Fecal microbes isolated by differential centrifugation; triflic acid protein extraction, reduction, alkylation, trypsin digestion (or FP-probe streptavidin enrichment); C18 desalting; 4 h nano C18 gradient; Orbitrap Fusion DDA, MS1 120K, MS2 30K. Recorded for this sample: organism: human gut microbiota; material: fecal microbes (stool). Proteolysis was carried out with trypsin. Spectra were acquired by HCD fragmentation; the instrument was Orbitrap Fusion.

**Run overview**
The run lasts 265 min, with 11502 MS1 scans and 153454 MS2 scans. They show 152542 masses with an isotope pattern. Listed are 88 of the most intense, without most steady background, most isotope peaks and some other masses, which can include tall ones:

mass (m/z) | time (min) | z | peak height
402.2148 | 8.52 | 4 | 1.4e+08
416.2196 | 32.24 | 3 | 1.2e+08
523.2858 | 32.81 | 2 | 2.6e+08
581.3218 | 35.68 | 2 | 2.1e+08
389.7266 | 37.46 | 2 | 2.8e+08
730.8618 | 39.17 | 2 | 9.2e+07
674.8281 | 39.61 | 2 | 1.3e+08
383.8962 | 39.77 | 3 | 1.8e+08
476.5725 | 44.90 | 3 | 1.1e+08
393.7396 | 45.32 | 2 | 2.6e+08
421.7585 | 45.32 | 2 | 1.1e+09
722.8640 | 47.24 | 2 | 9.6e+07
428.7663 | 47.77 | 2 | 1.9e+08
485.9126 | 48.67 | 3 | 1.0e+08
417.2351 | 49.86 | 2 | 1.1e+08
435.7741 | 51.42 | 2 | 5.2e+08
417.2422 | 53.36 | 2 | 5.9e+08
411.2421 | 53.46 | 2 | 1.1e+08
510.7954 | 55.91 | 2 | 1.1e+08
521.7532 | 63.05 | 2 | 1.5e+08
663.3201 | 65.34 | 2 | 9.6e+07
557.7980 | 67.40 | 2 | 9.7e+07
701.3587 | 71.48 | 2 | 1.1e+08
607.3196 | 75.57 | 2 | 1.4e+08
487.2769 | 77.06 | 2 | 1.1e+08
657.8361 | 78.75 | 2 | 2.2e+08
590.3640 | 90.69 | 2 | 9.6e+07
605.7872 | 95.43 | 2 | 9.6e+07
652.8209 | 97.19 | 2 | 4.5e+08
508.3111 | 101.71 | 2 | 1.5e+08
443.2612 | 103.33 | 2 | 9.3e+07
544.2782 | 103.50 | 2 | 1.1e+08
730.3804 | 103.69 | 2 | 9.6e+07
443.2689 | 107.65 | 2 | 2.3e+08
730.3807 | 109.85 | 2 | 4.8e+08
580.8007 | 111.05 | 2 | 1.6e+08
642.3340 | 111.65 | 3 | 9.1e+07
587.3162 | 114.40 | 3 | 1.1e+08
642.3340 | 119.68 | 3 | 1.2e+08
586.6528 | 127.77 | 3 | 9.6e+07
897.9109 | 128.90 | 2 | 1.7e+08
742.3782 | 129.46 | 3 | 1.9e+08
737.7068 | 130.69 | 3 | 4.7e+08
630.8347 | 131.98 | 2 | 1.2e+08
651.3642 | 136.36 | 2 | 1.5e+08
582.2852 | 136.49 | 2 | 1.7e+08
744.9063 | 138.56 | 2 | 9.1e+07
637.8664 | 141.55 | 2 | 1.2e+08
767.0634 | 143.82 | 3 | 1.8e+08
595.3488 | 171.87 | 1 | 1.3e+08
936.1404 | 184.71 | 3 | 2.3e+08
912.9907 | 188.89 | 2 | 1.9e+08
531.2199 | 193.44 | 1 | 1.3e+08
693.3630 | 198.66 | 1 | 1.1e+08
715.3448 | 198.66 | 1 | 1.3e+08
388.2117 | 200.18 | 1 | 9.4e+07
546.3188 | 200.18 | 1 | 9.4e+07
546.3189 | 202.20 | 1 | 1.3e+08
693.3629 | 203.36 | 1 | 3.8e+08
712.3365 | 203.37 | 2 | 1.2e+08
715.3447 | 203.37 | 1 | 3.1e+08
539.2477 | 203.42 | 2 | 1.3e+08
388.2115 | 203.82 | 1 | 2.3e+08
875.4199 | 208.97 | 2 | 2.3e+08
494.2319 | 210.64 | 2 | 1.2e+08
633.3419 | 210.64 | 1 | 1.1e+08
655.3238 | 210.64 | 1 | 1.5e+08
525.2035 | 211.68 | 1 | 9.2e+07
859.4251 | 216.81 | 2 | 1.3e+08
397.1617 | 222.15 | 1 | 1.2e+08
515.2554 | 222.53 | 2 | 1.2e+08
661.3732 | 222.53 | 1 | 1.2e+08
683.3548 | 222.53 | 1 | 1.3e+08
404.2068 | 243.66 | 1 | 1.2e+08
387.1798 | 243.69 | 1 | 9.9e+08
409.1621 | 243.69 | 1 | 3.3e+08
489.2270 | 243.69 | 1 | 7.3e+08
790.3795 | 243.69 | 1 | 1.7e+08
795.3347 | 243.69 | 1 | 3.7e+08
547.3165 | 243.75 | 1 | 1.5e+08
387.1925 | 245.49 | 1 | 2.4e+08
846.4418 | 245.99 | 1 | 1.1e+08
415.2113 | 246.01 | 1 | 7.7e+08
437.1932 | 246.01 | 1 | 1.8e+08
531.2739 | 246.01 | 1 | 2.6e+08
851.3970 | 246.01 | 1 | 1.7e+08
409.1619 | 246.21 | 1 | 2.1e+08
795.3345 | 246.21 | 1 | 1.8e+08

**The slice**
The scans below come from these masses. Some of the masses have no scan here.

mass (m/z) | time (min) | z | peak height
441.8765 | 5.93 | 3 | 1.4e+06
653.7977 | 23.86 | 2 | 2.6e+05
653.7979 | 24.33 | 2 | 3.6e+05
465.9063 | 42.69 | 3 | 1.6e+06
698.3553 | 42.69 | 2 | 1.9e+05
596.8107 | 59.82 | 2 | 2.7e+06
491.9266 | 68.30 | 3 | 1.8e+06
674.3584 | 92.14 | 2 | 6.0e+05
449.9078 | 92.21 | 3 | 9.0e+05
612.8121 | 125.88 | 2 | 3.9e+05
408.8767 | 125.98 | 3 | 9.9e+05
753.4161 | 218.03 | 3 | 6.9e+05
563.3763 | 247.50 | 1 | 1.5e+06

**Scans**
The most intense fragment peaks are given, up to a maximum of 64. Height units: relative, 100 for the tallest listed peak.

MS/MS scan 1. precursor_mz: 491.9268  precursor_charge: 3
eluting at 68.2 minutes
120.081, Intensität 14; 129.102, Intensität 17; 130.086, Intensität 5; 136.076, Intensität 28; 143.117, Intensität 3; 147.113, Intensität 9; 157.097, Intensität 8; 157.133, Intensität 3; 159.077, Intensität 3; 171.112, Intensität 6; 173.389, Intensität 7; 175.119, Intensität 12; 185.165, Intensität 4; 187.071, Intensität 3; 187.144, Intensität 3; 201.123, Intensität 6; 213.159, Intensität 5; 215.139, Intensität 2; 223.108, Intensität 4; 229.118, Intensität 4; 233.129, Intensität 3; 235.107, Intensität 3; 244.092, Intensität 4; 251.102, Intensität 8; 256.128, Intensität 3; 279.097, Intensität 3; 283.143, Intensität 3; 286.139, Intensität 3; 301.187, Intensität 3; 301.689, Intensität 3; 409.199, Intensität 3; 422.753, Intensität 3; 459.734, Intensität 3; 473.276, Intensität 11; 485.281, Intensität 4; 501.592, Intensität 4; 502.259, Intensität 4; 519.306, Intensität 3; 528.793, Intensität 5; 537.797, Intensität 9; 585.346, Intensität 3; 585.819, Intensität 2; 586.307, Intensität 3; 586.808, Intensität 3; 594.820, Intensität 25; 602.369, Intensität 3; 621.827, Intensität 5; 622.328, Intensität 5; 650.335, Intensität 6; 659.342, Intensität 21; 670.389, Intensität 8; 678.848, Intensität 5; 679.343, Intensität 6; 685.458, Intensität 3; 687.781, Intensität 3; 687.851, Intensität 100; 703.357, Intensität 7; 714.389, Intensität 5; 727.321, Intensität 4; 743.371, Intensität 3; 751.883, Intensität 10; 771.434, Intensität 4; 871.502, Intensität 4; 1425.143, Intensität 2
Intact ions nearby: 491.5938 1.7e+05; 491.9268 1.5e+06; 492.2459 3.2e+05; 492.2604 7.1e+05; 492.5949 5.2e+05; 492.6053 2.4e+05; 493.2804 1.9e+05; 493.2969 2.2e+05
Candidate: VGENETLESALRR
Match confidence: 99%
Next best: n/a
Peak identities:
129.10  a2
157.10  b2
159.08  internal-SA
175.12  y1
187.07  internal-GE
187.14  internal-TL-CO
215.14  internal-TL
244.09  internal-EN
286.14  b3
301.69  y5++
422.75  y7++
473.28  y8++
528.79  y9-H2O++
537.80  y9++
585.35  y5-NH3
585.82  y10-H2O++
586.31  y10-NH3++
586.81  y10-NH3++ M+1
594.82  y10++
602.37  y5
650.34  b12++
659.34  y11++
678.85  y12-H2O++
679.34  y12-NH3++
687.85  y12++
714.39  y6-NH3

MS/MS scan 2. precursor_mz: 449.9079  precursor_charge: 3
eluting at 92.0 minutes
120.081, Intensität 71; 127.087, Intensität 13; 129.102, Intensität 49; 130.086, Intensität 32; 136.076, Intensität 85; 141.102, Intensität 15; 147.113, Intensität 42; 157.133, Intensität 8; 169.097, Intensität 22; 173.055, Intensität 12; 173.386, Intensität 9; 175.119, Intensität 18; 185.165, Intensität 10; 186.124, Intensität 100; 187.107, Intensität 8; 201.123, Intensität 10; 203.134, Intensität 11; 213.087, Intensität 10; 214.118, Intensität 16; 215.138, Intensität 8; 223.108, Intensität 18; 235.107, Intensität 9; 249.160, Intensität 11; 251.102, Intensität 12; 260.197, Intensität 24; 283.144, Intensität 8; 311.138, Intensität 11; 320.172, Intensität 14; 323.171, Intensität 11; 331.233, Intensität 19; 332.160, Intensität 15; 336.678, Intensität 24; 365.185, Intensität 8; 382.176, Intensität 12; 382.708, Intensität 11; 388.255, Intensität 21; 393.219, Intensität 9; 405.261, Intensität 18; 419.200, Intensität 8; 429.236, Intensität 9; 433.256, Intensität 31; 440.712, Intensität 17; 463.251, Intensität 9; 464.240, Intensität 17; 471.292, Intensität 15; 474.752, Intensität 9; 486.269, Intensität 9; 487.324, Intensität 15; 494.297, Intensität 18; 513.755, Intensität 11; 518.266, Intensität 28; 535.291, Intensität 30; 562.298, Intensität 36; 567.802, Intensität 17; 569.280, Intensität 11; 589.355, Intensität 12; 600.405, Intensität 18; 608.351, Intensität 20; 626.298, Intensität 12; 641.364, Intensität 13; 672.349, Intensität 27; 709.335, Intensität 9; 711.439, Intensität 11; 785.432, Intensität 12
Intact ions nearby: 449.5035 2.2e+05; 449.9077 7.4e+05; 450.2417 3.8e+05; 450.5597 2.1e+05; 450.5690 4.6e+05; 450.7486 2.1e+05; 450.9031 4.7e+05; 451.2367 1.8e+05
Candidate: NVVSYLHGLM[+15.9949]AK
Match confidence: 99%
Next best: n/a
Peak identities:
129.10  y1-H2O
130.09  y1-NH3
136.08  Y immonium
147.11  y1
186.12  a2
201.12  y2-NH3
214.12  b2
336.68  y6++
365.19  y3
393.22  y7++
463.25  internal-VSYL
471.29  y5-CH4SO
474.75  y8++
486.27  y9-CH4SO++
518.27  y9++
535.29  y5
567.80  y10++
608.35  y6-CH4SO
672.35  y6
785.43  y7

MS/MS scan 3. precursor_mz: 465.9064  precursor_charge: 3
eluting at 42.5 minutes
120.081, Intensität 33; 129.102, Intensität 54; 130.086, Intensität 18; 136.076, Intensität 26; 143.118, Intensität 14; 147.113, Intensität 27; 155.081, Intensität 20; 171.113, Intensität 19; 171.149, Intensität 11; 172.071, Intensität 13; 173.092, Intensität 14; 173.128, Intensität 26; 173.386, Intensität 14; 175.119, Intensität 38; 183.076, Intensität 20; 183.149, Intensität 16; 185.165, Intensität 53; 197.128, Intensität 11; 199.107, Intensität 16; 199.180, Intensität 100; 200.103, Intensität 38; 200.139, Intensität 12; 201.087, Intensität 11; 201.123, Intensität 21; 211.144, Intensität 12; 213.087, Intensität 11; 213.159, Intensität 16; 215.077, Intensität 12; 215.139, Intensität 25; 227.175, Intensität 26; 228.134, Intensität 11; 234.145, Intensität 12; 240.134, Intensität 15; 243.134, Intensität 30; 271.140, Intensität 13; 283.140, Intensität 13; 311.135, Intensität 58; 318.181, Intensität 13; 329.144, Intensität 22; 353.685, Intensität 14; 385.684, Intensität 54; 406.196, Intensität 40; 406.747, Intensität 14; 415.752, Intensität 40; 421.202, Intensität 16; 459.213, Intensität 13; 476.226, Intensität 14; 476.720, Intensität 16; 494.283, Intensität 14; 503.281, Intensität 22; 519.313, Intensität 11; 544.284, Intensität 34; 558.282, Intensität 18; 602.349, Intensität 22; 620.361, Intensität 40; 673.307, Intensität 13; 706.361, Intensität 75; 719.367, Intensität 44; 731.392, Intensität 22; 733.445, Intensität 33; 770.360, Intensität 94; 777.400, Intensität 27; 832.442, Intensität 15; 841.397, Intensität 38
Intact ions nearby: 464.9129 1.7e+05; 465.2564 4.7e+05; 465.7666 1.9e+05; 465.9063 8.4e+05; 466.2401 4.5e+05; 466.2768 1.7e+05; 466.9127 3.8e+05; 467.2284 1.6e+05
Candidate: ILEAQAPDVM[+15.9949]HR
Match confidence: 99%
Next best: n/a
Peak identities:
175.12  y1
199.18  a2
227.18  b2
271.14  internal-AQA
311.14  internal-EAQ-H2O
329.14  internal-EAQ
353.69  y6-CH4SO++
385.68  y6++
421.20  y7++
459.21  y3
476.23  y8-H2O++
476.72  y8-NH3++
494.28  y4-CH4SO
558.28  y4
673.31  y5
706.36  y6-CH4SO
770.36  y6
777.40  y7-CH4SO
841.40  y7

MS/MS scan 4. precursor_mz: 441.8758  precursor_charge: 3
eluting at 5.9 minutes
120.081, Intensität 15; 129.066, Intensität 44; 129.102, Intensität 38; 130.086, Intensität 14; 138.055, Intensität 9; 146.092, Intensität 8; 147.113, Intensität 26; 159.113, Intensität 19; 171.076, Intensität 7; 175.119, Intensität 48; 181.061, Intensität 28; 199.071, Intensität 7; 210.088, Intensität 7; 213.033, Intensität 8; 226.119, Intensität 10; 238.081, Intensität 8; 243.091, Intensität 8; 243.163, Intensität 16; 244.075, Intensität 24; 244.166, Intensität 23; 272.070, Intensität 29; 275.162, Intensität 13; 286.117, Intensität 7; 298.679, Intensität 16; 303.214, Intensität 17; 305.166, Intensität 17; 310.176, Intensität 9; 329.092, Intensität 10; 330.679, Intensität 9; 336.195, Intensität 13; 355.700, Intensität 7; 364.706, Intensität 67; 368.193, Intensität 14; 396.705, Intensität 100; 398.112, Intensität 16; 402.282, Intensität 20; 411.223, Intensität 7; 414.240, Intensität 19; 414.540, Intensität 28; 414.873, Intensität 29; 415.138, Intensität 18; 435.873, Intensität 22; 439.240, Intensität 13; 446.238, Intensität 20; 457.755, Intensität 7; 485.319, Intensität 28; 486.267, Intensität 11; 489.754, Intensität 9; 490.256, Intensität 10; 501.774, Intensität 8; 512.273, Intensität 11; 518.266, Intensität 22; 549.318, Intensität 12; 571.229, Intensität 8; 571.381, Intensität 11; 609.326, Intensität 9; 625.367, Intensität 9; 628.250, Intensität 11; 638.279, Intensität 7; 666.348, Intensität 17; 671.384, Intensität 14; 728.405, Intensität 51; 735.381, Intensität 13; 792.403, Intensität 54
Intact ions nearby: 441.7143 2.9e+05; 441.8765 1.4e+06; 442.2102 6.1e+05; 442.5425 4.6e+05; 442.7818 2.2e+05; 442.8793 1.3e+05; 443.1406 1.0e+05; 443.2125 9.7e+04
Candidate: QC[+57.0215]GSVGGEM[+15.9949]VKR
Match confidence: 99%
Next best: n/a
Peak identities:
175.12  y1
243.16  y4-CH4SO++
272.07  b2-NH3
275.16  y4++
303.21  y2
329.09  b3-NH3
330.68  y5-H2O++
336.20  y6-CH4SO++
364.71  y7-CH4SO++
368.19  y6++
396.71  y7++
402.28  y3
414.24  y8-CH4SO++
415.14  b4-H2O
435.87  precursor-H2O+++
446.24  y8++
457.76  y9-CH4SO++
485.32  y4-CH4SO
486.27  y10-CH4SO++
489.75  y9++
490.26  y9++ M+1
518.27  y10++
549.32  y4
571.23  b6-H2O
628.25  b7-H2O
671.38  y6-CH4SO
728.41  y7-CH4SO
735.38  y6
792.40  y7

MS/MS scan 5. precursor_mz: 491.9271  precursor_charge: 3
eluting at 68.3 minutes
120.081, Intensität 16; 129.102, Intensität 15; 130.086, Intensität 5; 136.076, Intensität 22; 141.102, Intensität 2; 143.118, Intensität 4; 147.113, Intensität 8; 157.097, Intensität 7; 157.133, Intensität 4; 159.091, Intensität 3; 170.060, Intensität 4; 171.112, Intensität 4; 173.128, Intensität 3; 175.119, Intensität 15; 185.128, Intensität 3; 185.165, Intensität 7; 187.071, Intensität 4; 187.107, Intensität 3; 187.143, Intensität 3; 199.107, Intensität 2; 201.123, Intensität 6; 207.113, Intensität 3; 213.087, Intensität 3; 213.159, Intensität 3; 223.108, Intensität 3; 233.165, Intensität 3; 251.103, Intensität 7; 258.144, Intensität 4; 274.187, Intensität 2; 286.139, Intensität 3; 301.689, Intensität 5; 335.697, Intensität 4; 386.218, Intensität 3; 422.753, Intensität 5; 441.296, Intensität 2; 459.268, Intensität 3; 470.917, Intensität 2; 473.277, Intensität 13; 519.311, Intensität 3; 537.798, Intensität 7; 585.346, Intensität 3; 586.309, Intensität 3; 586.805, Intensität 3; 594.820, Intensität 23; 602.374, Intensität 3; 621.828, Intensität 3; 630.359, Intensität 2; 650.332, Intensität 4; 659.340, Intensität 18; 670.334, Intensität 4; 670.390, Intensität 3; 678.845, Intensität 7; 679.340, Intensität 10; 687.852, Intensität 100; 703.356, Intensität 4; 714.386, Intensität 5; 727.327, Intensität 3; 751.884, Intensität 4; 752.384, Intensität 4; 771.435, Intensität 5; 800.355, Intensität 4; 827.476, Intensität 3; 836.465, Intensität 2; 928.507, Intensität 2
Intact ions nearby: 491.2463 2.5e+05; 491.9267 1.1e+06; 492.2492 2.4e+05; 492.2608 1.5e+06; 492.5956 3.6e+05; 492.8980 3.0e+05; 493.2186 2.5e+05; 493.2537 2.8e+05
The same precursor as scan 1 and at about the same time. Recurring here: that scan's y5, y5++, y7++, y8++, y9++, y10++, y11++ and y12++.
Candidate: VGENETLESALRR
Match confidence: 99%
Next best: n/a
Peak identities:
129.10  a2
157.10  b2
157.13  internal-AL-CO
175.12  y1
185.13  internal-AL
187.07  internal-GE
258.14  a3
286.14  b3
301.69  y5++
422.75  y7++
473.28  y8++
537.80  y9++
585.35  y5-NH3
586.31  y10-NH3++
586.81  y10-NH3++ M+1
594.82  y10++
602.37  y5
650.33  b12++
659.34  y11++
678.85  y12-H2O++
679.34  y12-NH3++
687.85  y12++
714.39  y6-NH3
827.48  y7-NH3

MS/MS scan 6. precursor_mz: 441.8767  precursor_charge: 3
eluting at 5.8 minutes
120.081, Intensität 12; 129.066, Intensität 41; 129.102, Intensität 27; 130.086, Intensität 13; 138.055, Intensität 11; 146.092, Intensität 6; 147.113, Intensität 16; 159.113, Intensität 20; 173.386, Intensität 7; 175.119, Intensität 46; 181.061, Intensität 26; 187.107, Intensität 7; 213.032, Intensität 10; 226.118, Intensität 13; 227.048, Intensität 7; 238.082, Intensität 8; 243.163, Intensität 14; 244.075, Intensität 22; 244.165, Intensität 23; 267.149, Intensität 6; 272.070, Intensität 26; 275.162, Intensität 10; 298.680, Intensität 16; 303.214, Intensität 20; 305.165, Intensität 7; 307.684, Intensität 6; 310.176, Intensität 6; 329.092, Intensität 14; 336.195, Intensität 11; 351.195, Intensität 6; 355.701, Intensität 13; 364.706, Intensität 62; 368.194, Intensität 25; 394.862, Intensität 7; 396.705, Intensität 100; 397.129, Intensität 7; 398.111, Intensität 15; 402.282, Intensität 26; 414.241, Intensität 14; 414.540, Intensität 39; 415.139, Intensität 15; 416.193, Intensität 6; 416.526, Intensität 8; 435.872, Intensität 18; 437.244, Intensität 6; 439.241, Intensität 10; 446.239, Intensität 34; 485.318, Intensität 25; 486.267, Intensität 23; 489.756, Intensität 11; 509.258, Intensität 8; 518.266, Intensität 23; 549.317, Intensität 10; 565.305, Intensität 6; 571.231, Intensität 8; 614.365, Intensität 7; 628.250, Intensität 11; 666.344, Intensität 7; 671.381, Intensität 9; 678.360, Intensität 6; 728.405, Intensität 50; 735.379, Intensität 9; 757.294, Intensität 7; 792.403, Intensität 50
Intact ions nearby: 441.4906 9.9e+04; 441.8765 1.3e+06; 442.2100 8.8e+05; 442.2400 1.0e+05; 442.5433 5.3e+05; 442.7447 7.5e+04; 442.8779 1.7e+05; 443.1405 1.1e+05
Same precursor as scan 4 and at about the same time. The peaks in common include that scan's y4++, y6, y6++, y7, y7++, y8++, y9++ and y10++.
Candidate: QC[+57.0215]GSVGGEM[+15.9949]VKR
Match confidence: 99%
Next best: n/a
Peak identities:
159.11  internal-SV-CO
175.12  y1
187.11  internal-SV
243.16  y4-CH4SO++
272.07  b2-NH3
275.16  y4++
303.21  y2
329.09  b3-NH3
336.20  y6-CH4SO++
364.71  y7-CH4SO++
368.19  y6++
396.71  y7++
402.28  y3
414.24  y8-CH4SO++
415.14  b4-H2O
435.87  precursor-H2O+++
446.24  y8++
485.32  y4-CH4SO
486.27  y10-CH4SO++
489.76  y9++
509.26  y10-H2O++
518.27  y10++
549.32  y4
571.23  b6-H2O
614.37  y5-CH4SO
628.25  b7-H2O
671.38  y6-CH4SO
678.36  y5
728.41  y7-CH4SO
735.38  y6
757.29  b8-H2O
792.40  y7

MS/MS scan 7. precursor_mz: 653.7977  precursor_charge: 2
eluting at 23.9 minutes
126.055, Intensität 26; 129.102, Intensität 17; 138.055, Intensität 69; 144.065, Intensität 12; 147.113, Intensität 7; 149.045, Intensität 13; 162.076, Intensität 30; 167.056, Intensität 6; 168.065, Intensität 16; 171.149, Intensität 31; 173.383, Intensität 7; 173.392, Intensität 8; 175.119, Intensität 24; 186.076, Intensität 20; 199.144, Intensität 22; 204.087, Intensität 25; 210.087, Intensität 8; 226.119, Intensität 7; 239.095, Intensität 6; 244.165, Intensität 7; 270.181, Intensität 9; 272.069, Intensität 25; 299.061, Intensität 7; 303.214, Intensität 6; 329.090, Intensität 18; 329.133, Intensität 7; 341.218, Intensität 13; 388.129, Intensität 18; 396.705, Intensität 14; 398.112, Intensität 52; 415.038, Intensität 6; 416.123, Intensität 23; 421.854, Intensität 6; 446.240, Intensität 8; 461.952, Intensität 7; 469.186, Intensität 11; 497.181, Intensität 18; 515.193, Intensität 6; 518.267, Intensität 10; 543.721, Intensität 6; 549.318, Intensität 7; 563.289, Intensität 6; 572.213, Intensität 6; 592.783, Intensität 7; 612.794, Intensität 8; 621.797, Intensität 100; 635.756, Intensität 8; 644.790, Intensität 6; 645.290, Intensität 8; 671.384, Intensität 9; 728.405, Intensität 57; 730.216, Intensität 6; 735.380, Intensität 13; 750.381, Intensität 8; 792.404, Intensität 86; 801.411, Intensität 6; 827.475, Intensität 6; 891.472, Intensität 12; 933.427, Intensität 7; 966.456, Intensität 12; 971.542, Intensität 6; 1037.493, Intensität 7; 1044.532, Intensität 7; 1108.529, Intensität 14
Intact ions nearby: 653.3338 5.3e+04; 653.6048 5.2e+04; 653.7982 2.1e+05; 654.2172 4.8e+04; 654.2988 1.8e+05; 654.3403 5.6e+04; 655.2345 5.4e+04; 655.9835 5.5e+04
Relative to scan 4, this peptide measures about 17.02 Da lighter. The peaks in common include that scan's y1, y2, y4, y6, y7, y7++, y8++ and y10++.
Candidate: [-17.0265]-QC[+57.0215]GSVGGEM[+15.9949]VKR
Match confidence: 99%
Next best: n/a
Peak identities:
175.12  y1
272.07  b2
303.21  y2
329.09  b3
388.13  a4
396.71  y7++
398.11  b4-H2O
416.12  b4
446.24  y8++
497.18  b5-H2O
515.19  b5
518.27  y10++
549.32  y4
572.21  b6
621.80  precursor-CH4SO++
644.79  precursor-H2O++
645.29  precursor-NH3++
671.38  y6-CH4SO
728.41  y7-CH4SO
735.38  y6
792.40  y7
827.48  y8-CH4SO
891.47  y8

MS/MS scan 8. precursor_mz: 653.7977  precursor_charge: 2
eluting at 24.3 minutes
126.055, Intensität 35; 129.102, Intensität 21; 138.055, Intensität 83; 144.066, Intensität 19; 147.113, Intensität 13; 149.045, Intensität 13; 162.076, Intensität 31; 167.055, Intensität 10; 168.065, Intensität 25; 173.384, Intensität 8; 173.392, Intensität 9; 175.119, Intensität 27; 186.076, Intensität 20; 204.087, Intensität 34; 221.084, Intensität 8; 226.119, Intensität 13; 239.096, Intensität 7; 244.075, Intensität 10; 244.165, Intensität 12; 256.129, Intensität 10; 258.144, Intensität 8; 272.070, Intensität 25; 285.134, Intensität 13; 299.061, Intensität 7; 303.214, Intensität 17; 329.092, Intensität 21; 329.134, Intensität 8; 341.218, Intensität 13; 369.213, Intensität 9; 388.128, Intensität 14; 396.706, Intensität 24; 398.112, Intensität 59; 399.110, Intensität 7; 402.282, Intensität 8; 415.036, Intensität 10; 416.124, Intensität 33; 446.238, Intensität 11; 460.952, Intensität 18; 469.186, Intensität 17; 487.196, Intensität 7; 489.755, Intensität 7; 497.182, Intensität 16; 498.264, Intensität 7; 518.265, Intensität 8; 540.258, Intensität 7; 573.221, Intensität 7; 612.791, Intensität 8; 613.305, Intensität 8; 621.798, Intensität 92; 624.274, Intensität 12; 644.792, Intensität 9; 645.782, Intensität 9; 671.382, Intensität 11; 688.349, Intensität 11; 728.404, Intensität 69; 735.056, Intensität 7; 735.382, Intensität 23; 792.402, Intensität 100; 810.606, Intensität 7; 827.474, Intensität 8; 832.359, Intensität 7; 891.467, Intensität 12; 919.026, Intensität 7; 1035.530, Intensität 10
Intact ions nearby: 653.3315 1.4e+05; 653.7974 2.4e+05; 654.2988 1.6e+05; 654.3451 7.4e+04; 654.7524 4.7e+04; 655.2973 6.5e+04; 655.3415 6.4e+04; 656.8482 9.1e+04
The same precursor as scan 7 and at about the same time. Recurring here: scan 7's y1, y2, y6, y7, y7++, y8, y8++ and y10++.
Candidate: [-17.0265]-QC[+57.0215]GSVGGEM[+15.9949]VKR
Match confidence: 99%
Next best: n/a
Peak identities:
175.12  y1
244.08  a2
272.07  b2
303.21  y2
329.09  b3
388.13  a4
396.71  y7++
398.11  b4-H2O
402.28  y3
416.12  b4
446.24  y8++
489.76  y9++
497.18  b5-H2O
518.27  y10++
621.80  precursor-CH4SO++
644.79  precursor-H2O++
671.38  y6-CH4SO
728.40  y7-CH4SO
735.38  y6
792.40  y7
827.47  y8-CH4SO
891.47  y8
1035.53  y10

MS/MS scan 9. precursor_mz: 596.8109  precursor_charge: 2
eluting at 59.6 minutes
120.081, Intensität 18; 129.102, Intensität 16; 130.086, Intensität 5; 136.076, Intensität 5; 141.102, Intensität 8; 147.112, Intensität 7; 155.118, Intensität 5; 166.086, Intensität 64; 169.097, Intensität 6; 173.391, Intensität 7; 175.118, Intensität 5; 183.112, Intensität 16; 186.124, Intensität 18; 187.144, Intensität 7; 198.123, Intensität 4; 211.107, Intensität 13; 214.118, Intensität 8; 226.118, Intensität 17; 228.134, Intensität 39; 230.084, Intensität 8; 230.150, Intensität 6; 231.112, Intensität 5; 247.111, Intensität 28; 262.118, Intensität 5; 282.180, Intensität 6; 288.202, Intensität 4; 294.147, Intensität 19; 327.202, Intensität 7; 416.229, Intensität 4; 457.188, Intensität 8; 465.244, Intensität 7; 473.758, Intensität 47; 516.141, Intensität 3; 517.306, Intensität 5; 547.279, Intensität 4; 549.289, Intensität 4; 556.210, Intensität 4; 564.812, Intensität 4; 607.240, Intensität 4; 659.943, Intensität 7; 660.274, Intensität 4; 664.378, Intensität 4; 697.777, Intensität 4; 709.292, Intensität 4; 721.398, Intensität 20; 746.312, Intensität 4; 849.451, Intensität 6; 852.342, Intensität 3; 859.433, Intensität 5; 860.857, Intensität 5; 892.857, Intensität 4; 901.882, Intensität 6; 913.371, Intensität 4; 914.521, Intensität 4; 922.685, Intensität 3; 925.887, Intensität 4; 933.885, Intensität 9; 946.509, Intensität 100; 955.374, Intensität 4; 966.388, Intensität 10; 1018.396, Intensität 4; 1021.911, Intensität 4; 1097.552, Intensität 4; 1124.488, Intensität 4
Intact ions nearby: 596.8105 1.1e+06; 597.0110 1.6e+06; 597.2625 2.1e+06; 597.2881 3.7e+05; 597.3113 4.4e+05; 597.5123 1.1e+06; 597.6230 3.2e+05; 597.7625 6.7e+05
Candidate: VM[+15.9949]PQGFGATIR
Match confidence: 99%
Next best: n/a
Peak identities:
120.08  F immonium
175.12  y1
183.11  b2-CH4SO
247.11  b2
262.12  internal-GFG
288.20  y2
416.23  y8-H2O++
465.24  y9-NH3++
473.76  y9++
517.31  y5
547.28  y10++
564.81  precursor-CH4SO++
664.38  y6
721.40  y7
849.45  y8
946.51  y9

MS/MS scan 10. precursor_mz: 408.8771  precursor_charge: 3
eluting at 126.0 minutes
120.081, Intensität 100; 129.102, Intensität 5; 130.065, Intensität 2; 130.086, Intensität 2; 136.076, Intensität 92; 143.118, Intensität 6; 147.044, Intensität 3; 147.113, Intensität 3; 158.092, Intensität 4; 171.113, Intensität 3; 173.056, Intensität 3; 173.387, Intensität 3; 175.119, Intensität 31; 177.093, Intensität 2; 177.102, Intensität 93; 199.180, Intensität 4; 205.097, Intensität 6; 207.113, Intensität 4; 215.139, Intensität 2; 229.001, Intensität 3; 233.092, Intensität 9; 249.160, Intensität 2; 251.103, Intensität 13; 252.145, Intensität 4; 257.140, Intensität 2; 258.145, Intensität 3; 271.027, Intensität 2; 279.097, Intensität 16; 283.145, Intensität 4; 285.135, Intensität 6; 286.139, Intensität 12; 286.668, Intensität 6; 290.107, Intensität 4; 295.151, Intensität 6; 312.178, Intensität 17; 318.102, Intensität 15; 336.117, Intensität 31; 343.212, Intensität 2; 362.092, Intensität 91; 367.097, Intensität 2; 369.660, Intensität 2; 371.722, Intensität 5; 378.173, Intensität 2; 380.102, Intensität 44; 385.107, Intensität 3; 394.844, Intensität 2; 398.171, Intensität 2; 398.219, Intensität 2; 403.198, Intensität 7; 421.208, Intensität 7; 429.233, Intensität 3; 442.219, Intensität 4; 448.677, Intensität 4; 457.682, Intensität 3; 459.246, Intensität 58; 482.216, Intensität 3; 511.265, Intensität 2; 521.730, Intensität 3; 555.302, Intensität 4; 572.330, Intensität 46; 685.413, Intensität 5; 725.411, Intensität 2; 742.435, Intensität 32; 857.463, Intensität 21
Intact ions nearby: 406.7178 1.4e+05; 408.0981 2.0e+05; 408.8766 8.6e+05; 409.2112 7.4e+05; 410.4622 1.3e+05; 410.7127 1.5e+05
Candidate: GFYDGLIFHR
Match confidence: 99%
Next best: n/a
Peak identities:
120.08  F immonium
136.08  Y immonium
143.12  internal-GL-CO
158.09  y1-NH3
171.11  internal-GL
173.06  internal-DG
175.12  y1
177.10  a2
205.10  b2
251.10  internal-YD-CO
257.14  internal-FH-CO
279.10  internal-YD
285.14  internal-FH
286.14  internal-DGL
286.67  y4++
295.15  y2-NH3
312.18  y2
336.12  internal-YDG
343.21  y5++
371.72  y6++
398.22  internal-IFH
403.20  precursor-NH3+++
429.23  y7++
442.22  y3-NH3
459.25  y3
555.30  y4-NH3
572.33  y4
685.41  y5
725.41  y6-NH3
742.44  y6
857.46  y7

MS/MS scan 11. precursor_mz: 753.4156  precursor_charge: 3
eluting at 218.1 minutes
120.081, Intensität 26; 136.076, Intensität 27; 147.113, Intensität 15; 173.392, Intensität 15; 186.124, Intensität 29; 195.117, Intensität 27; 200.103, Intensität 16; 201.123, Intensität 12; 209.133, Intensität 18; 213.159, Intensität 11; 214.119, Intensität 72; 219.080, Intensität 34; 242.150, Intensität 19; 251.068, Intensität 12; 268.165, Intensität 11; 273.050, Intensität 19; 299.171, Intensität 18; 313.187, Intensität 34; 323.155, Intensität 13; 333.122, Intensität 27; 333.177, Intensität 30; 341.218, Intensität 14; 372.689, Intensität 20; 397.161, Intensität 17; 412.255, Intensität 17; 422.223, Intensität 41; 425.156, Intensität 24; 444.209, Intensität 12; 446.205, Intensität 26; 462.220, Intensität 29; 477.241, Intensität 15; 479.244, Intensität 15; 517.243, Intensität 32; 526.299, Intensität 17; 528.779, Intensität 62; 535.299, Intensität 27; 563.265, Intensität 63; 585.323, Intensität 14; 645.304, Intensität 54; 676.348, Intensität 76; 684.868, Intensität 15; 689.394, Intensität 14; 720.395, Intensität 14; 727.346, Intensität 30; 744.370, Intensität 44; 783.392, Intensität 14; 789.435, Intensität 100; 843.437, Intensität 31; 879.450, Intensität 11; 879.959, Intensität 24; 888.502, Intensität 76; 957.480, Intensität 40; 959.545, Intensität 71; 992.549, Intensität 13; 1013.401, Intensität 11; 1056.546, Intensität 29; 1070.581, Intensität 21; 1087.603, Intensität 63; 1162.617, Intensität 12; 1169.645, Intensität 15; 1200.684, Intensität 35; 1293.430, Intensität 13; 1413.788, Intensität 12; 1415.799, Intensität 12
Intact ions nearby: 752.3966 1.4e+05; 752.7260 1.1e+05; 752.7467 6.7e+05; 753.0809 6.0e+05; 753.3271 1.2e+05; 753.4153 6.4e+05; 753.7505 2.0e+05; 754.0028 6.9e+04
Candidate: M[+15.9949]ANLAQVVNVLQSVILTEGDK
Match confidence: 90%
Next best: n/a
Peak identities:
147.11  y1
219.08  b2
299.17  internal-ANL
313.19  internal-LAQ
323.16  y6-NH3++
333.12  b3
341.22  internal-VLQ
412.26  internal-LAQV
446.21  b4
517.24  b5
645.30  b6
727.35  b7-NH3
744.37  b7
843.44  b8
957.48  b9
992.55  b10-CH4SO
1056.55  b10

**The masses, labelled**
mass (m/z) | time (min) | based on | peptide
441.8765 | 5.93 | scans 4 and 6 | QC[+57.0215]GSVGGEM[+15.9949]VKR
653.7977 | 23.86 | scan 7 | [-17.0265]-QC[+57.0215]GSVGGEM[+15.9949]VKR
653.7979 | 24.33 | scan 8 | [-17.0265]-QC[+57.0215]GSVGGEM[+15.9949]VKR
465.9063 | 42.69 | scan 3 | ILEAQAPDVM[+15.9949]HR
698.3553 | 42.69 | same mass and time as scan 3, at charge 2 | ILEAQAPDVM[+15.9949]HR
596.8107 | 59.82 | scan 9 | VM[+15.9949]PQGFGATIR
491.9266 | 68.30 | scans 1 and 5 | VGENETLESALRR
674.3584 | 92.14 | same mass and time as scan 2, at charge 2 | NVVSYLHGLM[+15.9949]AK
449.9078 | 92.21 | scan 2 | NVVSYLHGLM[+15.9949]AK
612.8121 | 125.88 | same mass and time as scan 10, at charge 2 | GFYDGLIFHR
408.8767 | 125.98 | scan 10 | GFYDGLIFHR
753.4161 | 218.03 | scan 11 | M[+15.9949]ANLAQVVNVLQSVILTEGDK
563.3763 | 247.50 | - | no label